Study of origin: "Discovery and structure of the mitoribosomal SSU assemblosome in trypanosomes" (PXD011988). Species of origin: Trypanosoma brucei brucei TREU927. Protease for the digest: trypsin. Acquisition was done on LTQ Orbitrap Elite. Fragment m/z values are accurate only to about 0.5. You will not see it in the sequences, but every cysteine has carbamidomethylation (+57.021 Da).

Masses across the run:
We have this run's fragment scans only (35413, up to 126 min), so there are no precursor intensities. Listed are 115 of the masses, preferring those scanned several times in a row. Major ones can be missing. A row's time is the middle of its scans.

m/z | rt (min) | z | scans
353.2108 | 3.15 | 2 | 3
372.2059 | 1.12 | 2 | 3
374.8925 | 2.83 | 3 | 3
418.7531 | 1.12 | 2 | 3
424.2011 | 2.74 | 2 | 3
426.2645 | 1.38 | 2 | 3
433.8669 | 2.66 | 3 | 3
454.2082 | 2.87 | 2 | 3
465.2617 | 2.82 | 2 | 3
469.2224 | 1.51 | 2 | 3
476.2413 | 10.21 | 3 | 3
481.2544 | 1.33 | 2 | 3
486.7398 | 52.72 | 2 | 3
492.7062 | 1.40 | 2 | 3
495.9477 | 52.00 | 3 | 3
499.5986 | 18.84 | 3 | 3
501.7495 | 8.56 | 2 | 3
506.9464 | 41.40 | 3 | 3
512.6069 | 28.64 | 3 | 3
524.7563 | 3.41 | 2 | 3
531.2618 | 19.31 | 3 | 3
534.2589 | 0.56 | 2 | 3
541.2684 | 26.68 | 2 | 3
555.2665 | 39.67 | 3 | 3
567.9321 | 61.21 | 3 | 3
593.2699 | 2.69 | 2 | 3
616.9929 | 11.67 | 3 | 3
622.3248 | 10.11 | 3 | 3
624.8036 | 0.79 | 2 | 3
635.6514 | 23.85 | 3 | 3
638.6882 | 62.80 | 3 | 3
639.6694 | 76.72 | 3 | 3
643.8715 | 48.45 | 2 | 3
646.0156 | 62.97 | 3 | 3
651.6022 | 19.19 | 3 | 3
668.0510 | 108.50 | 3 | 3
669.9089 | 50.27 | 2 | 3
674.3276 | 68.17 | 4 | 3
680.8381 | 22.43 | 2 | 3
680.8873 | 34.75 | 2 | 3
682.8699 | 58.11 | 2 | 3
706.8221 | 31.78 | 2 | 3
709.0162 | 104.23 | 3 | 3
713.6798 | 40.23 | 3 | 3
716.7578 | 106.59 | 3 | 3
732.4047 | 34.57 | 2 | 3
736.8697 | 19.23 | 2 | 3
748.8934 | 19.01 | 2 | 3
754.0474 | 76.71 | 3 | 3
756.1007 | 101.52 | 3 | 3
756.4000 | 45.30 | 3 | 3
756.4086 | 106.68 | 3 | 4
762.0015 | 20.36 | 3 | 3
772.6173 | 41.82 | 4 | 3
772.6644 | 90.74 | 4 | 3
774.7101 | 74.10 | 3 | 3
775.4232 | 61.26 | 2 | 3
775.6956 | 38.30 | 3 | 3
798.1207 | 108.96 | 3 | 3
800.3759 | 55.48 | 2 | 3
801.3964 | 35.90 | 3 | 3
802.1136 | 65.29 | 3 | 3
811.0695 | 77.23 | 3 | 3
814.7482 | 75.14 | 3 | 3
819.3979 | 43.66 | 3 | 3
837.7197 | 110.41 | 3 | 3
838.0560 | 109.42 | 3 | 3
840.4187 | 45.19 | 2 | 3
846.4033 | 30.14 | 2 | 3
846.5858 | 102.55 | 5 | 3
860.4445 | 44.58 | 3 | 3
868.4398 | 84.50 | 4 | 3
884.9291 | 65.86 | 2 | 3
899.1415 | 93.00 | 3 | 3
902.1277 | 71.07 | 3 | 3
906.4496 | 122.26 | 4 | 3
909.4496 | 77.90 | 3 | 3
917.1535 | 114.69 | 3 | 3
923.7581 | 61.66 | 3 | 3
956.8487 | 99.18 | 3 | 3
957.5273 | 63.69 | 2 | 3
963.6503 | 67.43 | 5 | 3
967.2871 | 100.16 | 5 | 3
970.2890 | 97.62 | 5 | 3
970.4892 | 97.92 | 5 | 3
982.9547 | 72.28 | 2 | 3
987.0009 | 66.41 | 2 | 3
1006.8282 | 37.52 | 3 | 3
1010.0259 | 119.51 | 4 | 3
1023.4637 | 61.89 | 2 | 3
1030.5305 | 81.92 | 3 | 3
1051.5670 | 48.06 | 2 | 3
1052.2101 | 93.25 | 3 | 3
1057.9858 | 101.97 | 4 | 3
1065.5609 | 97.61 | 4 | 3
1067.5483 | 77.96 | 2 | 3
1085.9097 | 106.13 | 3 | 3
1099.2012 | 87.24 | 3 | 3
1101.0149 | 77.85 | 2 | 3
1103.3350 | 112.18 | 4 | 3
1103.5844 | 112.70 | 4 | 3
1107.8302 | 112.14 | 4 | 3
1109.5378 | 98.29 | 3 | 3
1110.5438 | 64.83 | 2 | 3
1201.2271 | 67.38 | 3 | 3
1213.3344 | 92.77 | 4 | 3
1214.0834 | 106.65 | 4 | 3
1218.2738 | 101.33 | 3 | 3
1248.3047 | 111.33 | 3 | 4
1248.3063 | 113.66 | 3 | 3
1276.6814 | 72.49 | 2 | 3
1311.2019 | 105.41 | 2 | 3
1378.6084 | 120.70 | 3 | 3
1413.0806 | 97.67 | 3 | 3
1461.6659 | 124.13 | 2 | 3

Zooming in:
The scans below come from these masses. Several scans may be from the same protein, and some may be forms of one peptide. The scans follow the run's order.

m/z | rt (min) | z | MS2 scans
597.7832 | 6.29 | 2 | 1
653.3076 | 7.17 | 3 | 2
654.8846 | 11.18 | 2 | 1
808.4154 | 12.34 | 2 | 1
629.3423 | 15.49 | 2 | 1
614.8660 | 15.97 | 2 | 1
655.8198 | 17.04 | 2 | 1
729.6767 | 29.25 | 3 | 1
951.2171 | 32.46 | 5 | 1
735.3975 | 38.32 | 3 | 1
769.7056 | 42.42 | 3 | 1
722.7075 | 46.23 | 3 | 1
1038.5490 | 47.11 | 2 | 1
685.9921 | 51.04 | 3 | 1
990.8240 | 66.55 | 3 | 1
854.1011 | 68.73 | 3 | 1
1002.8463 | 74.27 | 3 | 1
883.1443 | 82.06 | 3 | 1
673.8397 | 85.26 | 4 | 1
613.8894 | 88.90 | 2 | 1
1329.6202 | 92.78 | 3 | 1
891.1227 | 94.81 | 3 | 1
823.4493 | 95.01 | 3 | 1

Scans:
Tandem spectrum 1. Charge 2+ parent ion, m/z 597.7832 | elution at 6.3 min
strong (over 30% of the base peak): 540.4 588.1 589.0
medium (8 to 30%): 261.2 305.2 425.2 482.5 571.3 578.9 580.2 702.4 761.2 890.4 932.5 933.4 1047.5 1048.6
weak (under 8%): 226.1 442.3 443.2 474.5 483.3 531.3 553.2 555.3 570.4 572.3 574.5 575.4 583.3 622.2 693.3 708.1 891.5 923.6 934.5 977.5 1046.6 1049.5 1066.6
Ions assigned:
y10++ 540.4
b10 1048.6
b8 890.4
y3 305.2
b7 761.2
b8 13C 891.5
y7 693.3
b10 13C 1049.5
y10-H2O++ 531.3
b9 977.5
Sequences that fit: {"DRVMMGAESAK": "99%"}

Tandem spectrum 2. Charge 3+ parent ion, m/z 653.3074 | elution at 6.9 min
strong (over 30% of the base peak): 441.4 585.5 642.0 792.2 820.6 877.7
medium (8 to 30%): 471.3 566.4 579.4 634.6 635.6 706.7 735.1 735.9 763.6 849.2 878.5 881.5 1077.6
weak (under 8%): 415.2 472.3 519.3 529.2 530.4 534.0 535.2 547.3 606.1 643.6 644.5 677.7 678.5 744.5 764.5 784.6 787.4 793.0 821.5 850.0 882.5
Ions assigned: nothing assigned
Sequences that fit: not identified

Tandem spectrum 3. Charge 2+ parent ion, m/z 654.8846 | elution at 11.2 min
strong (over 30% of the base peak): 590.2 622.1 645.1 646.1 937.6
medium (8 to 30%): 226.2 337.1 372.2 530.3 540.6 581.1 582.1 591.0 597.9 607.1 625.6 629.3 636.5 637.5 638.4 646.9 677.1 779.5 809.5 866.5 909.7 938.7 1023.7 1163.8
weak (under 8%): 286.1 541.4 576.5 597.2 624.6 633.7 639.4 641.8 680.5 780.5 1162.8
Ions assigned:
parent-H2O++ 646.1
y11++ 590.2
b9 937.6
y3 372.2
b7 779.5
b9 13C 938.7
b8 866.5
y10 1023.7
y9-NH3 or a9 909.7
y5 530.3
y8-H2O 809.5
y6 629.3
b2 286.1
b6 680.5
b7 13C 780.5
Sequences that fit: {"ERPVVVVSAPQK": "99%"}

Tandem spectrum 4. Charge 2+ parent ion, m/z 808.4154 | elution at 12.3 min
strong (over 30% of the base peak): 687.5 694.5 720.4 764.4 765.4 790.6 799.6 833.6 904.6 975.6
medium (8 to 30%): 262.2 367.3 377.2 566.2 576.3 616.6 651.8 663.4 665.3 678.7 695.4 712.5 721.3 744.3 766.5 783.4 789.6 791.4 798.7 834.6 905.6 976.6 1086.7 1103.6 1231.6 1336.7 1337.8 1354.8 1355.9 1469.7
Ions assigned:
parent-H2O++ 799.6
y7 720.4
y14++ 687.5
y9 904.6
y10 975.6
y8 833.6
b7-H2O 694.5
b14 1354.8
y13++ 651.8
y2 262.2
y7 13C 721.3
y15++ 744.3
y6 663.4
y9 13C 905.6
y8 13C 834.6
y10 13C 976.6
y11 1103.6
b14 13C 1355.9
y3 377.2
b8 783.4
b14-H2O 1336.7
y12 1231.6
y11-NH3 1086.7
y12++ 616.6
y5 576.3
b14-H2O 13C 1337.8
b7 712.5
b4-H2O 367.3
b15 1469.7
Sequences that fit: {"ELAAQQAALGSAKDDK": "99%"}

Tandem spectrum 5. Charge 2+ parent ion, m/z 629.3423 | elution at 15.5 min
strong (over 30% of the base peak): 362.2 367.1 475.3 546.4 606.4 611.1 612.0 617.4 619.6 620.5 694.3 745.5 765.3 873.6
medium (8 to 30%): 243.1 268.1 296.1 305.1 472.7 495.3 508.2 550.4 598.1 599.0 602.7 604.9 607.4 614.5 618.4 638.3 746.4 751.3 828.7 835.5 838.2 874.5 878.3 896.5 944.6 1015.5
Relative to scan 4, this peptide measures about 358.15 Da lighter. Moved by the same mass: that scan's y6 to 305.1 (y3 here), y7 to 362.2 (y4 here), y8 to 475.3 (y5 here), y9 to 546.4 (y6 here), y10 to 617.4 (y7 here).
Ions assigned:
parent-H2O++ 620.5
y7 617.4
y8 745.5
y4 362.2
y6 546.4
y9 873.6
y5 475.3
b4-H2O 367.1
y11++ 508.2
b5-H2O 495.3
y11 1015.5
y10 944.6
b3-H2O 296.1
y8 13C 746.4
y7 13C 618.4
y3 305.1
y9 13C 874.5
b9 896.5
b2 243.1
y10++ 472.7
Sequences that fit: {"ELAAQQAALGSAK": "99%"}

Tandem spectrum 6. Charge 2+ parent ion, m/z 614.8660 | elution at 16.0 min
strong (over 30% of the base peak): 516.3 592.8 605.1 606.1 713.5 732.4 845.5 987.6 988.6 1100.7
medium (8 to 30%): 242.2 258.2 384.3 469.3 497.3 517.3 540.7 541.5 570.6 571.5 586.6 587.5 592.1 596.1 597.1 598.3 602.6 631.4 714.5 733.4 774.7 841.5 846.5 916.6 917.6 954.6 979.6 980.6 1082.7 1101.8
Ions assigned:
y5 516.3
y10 987.6
parent-H2O++ 606.1
y7 732.4
b7 713.5
y11 1100.7
y10 13C 988.6
y8 845.5
y9 916.6
y11 13C 1101.8
b7 13C 714.5
b10 954.6
y5 13C 517.3
b5 497.3
y7 13C 733.4
y6 631.4
y8 13C 846.5
b11 1082.7
b9 841.5
y9 13C 917.6
b4 384.3
y2-NH3 258.2
b2 242.2
Sequences that fit: {"KLAALTDAGIQK": "99%"}

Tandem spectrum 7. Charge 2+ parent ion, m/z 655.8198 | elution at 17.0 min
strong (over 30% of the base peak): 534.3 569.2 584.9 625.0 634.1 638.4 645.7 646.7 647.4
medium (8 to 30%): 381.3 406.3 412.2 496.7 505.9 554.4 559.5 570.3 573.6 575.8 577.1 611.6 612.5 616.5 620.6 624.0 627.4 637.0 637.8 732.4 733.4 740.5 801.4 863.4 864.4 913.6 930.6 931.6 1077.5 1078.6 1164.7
Ions assigned: nothing assigned
Sequences that fit: not identified

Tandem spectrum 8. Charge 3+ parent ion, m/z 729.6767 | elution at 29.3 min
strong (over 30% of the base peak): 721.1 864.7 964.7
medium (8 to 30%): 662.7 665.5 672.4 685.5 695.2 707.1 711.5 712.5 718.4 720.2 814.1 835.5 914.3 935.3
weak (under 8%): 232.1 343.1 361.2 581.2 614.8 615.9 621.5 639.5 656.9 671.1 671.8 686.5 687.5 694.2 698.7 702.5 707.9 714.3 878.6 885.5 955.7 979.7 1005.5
Ions assigned:
y18++ 964.7
y16++ 864.7
y15++ 814.1
y6 672.4
y17++ 914.3
y7 or b16++ 835.5
a2 232.1
b3-H2O 343.1
y9 1005.5
b3 361.2
Sequences that fit: {"CVTVTGTNGEYGIYPGHAYK": "90%"}

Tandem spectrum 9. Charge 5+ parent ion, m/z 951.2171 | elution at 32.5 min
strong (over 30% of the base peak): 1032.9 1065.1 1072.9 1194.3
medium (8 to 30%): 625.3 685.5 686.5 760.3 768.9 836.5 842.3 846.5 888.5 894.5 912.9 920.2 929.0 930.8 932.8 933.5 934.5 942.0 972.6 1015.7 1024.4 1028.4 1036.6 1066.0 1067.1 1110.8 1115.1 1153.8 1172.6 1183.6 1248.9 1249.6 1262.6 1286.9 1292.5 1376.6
Ions assigned: nothing assigned
Sequences that fit: no peptide assigned

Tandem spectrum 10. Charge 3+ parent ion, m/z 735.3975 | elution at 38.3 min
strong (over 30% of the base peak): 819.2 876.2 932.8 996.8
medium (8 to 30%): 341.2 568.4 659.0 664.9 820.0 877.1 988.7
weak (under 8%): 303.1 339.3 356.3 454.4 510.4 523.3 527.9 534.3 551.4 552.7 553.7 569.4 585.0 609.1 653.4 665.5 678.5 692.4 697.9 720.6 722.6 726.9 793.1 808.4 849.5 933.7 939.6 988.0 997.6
Ions assigned:
y15++ 819.2
y16++ 876.2
y17++ 932.8
y18++ 996.8
y18+++ 664.9
b3 341.2
b5 568.4
y12++ 678.5
b8 849.5
b4 454.4
y13++ 726.9
b5 13C 569.4
b6 665.5
y5 534.3
Sequences that fit: {"IVQLNPSPLTVEYTDGTTKK": "90%"}

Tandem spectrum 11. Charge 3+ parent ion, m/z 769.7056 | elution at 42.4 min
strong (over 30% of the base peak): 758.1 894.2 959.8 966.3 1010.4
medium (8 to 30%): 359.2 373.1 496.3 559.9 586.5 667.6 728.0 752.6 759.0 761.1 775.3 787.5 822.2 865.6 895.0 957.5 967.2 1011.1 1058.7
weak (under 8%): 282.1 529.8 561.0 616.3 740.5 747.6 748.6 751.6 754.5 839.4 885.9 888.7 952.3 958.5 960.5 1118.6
Ions assigned:
y13++ 758.1
y16++ 894.2
y18++ 1010.4
y17++ 959.8
b17-H2O++ 966.3
y15++ 865.6
y3 359.2
y14++ 822.2
b14++ 761.1
b3-NH3 373.1
y4 496.3
y10++ 586.5
b10-H2O++ 559.9
y9 1058.7
b7-H2O 775.3
y6 787.5
y8 957.5
y8 13C 958.5
y9++ 529.8
b10-H2O 1118.6
b11-H2O++ 616.3
Sequences that fit: {"QCTMGSQPFVITGIQYHPSR": "99%"}

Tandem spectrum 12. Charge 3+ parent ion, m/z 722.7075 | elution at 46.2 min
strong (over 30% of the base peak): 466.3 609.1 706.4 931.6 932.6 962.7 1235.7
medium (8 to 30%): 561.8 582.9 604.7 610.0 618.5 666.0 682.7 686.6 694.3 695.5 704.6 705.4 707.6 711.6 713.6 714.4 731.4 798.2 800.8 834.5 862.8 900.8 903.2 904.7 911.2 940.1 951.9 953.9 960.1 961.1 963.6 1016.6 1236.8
Ions assigned:
y9++ 466.3
y9 931.6
y18++ 962.7
b11 1235.7
y6 706.4
y5 609.1
y9 13C 932.6
b11++ 618.5
b11 13C 1236.8
b13++ 695.5
y8 834.5
y16++ 862.8
y5 13C 610.0
b10++ 582.9
b13-H2O++ 686.6
y15++ 798.2
Sequences that fit: {"LESIEILHNDAPGAPYLGEK": "90%"}

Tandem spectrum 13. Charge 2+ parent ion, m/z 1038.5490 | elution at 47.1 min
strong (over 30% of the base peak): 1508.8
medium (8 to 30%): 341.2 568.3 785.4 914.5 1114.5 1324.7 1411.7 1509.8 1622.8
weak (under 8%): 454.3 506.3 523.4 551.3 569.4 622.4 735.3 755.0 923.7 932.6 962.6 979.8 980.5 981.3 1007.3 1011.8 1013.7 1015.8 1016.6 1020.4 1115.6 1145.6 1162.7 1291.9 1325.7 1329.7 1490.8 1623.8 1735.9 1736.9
Compared with scan 10, this peptide measures about 128.09 Da lighter. The peaks in common include that scan's b3, b4 and b5. Shifted by that mass, divided by the ion's charge: that scan's y15++ to 755.0 (y14++ here), y18++ to 932.6 (y17++ here).
Ions assigned:
y14 1508.8
y14 13C 1509.8
y12 1324.7
y15 1622.8
b5 568.3
y8 914.5
y10 1114.5
y13 1411.7
y7 785.4
b3 341.2
y15 13C 1623.8
b5-NH3 551.3
y9 1013.7
y12 13C 1325.7
y17++ 932.6
b4 454.3
y14-H2O 1490.8
b9 962.6
y10 13C 1115.6
y6 622.4
y16 1735.9
b11 1162.7
y16 13C 1736.9
y14++ 755.0
b7-NH3 735.3
b12 1291.9
b5 13C 569.4
b11-NH3 1145.6
Sequences that fit: {"IVQLNPSPLTVEYTDGTTK": "99%"}

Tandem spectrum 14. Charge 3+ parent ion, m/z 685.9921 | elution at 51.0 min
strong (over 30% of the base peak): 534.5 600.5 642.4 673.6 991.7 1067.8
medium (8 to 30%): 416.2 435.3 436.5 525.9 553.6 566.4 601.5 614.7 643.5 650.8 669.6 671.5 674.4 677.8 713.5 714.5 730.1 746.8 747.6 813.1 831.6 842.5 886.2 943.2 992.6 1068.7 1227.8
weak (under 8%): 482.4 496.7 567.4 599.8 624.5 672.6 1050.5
Ions assigned: nothing assigned
Sequences that fit: no peptide assigned

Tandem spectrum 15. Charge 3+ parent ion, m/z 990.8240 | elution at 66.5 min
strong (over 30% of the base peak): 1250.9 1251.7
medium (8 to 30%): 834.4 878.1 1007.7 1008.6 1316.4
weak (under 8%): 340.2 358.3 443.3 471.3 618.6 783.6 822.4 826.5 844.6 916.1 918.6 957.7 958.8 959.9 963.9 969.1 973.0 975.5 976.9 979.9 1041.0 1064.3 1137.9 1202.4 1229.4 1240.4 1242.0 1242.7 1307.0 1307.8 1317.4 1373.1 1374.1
Ions assigned: nothing assigned
Sequences that fit: no confident match

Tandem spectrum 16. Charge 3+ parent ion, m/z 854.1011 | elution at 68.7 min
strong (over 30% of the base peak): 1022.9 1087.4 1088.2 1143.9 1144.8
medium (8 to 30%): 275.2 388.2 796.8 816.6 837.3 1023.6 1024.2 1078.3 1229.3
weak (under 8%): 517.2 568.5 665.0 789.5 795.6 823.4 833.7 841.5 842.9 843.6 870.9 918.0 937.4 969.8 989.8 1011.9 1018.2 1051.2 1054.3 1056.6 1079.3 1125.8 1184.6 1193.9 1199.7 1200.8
Ions assigned:
y17++ 1022.9
y19++ 1143.9
y18++ 1087.4
y18-H2O++ 1078.3
b2 275.2
y20+++ 816.6
y13++ 796.8
b3 388.2
y10 1199.7
b4 517.2
b7-NH3 823.4
y10 13C 1200.8
Sequences that fit: {"NCLEPLLETYKPSFIYSMNLK": "75%", "something unlisted": "25%"}

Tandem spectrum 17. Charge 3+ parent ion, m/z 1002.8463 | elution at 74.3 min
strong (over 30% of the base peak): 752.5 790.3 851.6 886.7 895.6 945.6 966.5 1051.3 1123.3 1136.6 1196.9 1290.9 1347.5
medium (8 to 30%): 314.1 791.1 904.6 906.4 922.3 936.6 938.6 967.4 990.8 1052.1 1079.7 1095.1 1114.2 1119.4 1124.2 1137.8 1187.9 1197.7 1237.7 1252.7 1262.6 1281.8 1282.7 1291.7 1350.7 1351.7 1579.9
Ions assigned:
y24++ 1290.9
y22++ 1196.9
y19++ 1051.3
y21++ 1123.3
y10 1136.6
y8 966.5
y7 851.6
y25++ 1347.5
y16++ 895.6
y6 752.5
y16-H2O++ 886.7
y23++ 1262.6
y9 1079.7
y21-H2O++ 1114.2
y24-H2O++ 1281.8
b3 314.1
y12 1350.7
y12 13C 1351.7
y11 1237.7
y8 13C 967.4
y22-H2O++ 1187.9
b9 906.4
Sequences that fit: {"GQQIGMFGSPDVKPVDLTGLDVTFDTIR": "99%"}

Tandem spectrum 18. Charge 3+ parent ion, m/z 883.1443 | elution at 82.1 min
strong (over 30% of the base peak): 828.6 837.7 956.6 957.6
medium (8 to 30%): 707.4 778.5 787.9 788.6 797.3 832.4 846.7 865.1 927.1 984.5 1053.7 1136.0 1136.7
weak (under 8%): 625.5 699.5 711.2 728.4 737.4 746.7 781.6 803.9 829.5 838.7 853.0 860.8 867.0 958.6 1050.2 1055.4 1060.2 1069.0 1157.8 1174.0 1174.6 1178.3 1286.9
Ions assigned:
y8 956.6
b16-H2O++ 837.7
y8 13C 957.6
b16++ 846.7
b15-H2O++ 787.9
b10 1053.7
b15++ 797.3
b14++ 746.7
b12++ 625.5
b14-H2O++ 737.4
Sequences that fit: {"LGTHILGTPYPVIETVPGFFDVFK": "60%", "something unlisted": "40%"}

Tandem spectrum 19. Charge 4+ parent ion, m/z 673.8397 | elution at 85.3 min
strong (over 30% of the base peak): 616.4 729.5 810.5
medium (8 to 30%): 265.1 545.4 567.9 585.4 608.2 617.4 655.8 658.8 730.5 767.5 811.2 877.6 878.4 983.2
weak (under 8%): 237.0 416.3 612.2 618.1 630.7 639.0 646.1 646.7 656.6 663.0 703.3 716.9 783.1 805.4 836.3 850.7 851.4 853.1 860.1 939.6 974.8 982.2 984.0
Ions assigned: nothing assigned
Sequences that fit: no peptide assigned

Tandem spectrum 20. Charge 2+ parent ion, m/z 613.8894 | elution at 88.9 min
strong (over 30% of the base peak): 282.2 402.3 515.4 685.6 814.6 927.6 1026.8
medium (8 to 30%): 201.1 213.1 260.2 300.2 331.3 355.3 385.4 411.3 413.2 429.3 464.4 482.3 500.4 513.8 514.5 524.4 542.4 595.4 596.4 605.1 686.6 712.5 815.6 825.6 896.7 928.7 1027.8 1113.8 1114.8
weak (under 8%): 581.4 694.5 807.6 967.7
Ions assigned:
y8 814.6
y9 927.6
y7 685.6
b3-H2O 282.2
y5 515.4
y10 1026.8
y4 402.3
y3 331.3
y9 13C 928.7
y8 13C 815.6
a4 385.4
b3 300.2
y10 13C 1027.8
b2 201.1
y11 1113.8
b7 712.5
b4 413.2
b8 825.6
y10++ 513.8
y9++ 464.4
parent-H2O++ 605.1
b6-H2O 595.4
b9 896.7
y2 260.2
b5-H2O 524.4
y11 13C 1114.8
y7 13C 686.6
b5 542.4
b10 967.7
b7-H2O 694.5
b8-H2O 807.6
Sequences that fit: {"ISVIEAVIAALK": "99%"}

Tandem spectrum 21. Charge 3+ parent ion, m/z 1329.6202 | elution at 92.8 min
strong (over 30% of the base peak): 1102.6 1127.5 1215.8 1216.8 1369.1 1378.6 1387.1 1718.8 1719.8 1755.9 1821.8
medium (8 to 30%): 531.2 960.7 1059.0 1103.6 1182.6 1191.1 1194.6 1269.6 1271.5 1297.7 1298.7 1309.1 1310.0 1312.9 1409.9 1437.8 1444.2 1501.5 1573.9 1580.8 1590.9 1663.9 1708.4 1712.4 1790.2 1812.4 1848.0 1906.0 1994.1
Ions assigned:
y10 1102.6
y15 13C 1719.8
y15 1718.8
y11 1215.8
y31-H2O++ 1708.4
b15 1580.8
y5 531.2
y10 13C 1103.6
Sequences that fit: {"YFVSGGFAHINNEGSCDVNTVECTLLDDLDLAIAEK": "60%", "something unlisted": "40%"}

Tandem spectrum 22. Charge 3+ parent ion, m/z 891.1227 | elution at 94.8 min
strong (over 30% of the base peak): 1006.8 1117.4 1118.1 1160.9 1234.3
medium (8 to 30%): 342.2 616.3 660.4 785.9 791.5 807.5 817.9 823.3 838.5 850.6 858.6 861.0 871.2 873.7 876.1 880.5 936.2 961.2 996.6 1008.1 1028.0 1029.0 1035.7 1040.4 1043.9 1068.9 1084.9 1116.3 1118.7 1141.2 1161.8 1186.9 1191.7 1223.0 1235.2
Ions assigned:
y20++ 1117.4
y21++ 1160.9
y22++ 1234.3
y8 996.6
b20++ 1084.9
y19++ 1068.9
b16++ 838.5
y22+++ or a8 823.3
Sequences that fit: {"GFFSPSEVAAAFIHITPTFFVETR": "75%", "something unlisted": "25%"}

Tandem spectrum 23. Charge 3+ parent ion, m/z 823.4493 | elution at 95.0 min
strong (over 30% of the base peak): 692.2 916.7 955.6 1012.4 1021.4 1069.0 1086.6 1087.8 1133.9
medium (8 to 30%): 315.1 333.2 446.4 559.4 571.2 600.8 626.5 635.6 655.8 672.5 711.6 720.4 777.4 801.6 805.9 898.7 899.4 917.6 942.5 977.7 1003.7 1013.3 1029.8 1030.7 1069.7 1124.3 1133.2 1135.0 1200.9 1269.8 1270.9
Ions assigned:
y10 1086.6
b19++ 1012.4
y10 13C 1087.8
y19++ 1021.4
b13++ 692.2
y8 916.7
b18++ 955.6
b20++ 1069.0
y4 446.4
b14-H2O++ 711.6
y10-NH3 1069.7
b12++ 635.6
y7 801.6
b17++ 899.4
b12 1269.8
b12-H2O++ 626.5
y11++ 600.8
b3 315.1
y17++ 942.5
y9 1029.8
b15++ 777.4
y5 559.4
b21-H2O++ 1124.3
y3 333.2
y18++ 977.7
b21++ 1133.2
b12 13C 1270.9
y6 672.5
y8 13C 917.6
y9 13C 1030.7
b14++ 720.4
Sequences that fit: {"EANLSAALRDDLIGLDEILLEGK": "99%"}

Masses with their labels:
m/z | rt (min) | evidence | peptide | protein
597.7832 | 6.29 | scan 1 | DRVMMGAESAK | Mitochondrial ATP-dependent zinc metallopeptidase, putative (Q38AK2)
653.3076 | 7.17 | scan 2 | no label | -
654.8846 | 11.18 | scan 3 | ERPVVVVSAPQK | Mitochondrial ATP-dependent zinc metallopeptidase, putative (Q38AK2)
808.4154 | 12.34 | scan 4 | ELAAQQAALGSAKDDK | Tb427.06.4990
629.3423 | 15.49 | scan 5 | ELAAQQAALGSAK | Tb427.06.4990
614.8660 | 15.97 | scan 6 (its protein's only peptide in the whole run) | KLAALTDAGIQK | 28H13.155 (rests on one peptide)
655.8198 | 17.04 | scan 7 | no label | -
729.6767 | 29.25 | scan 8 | CVTVTGTNGEYGIYPGHAYK | Tb427.06.4990
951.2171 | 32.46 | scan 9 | no label | -
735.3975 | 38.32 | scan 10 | IVQLNPSPLTVEYTDGTTKK | Tb427.06.4990
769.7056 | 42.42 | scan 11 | QCTMGSQPFVITGIQYHPSR | Calcium-dependent lipid binding protein, putative (Q388M5)
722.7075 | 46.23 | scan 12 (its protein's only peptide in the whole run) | LESIEILHNDAPGAPYLGEK | Uncharacterized protein (Q38B14) (rests on one peptide)
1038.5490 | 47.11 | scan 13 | IVQLNPSPLTVEYTDGTTK | Tb427.06.4990
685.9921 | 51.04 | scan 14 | no label | -
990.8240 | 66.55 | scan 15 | no label | -
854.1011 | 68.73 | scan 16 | NCLEPLLETYKPSFIYSMNLK (uncertain) | Calcium-dependent lipid binding protein, putative (Q388M5), if the peptide is right
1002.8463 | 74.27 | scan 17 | GQQIGMFGSPDVKPVDLTGLDVTFDTIR | Mitochondrial ATP-dependent zinc metallopeptidase, putative (Q38AK2)
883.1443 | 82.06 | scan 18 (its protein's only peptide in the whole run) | LGTHILGTPYPVIETVPGFFDVFK (uncertain) | NADH-ubiquinone oxidoreductase 21kDa subunit N-terminal domain-containing protein (Q384S6), if the peptide is right (rests on one peptide)
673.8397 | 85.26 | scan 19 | no label | -
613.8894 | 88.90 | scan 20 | ISVIEAVIAALK | Tb427.06.4990
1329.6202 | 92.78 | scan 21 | YFVSGGFAHINNEGSCDVNTVECTLLDDLDLAIAEK (uncertain) | Tb427.06.4990, if the peptide is right
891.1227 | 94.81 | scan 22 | GFFSPSEVAAAFIHITPTFFVETR (uncertain) | Uncharacterized protein (Q584C9), if the peptide is right
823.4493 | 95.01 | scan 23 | EANLSAALRDDLIGLDEILLEGK | Uncharacterized protein (Q584C9)

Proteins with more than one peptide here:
- Scans 1, 3 and 17: 3 peptides of Mitochondrial ATP-dependent zinc metallopeptidase, putative (Tb10.6k15.3030, Q38AK2). These scans cover residues 105-116, 162-189 and 421-431 of its 657 residues.
- Scans 4, 5, 8, 10, 13 and 20: 6 peptides of ATP synthase subunit delta, mitochondrial (Tb427.06.4990, P0DPG2). These scans cover residues 69-108, 145-160 and 169-180 of its 182 residues. Scan 21 may belong here too.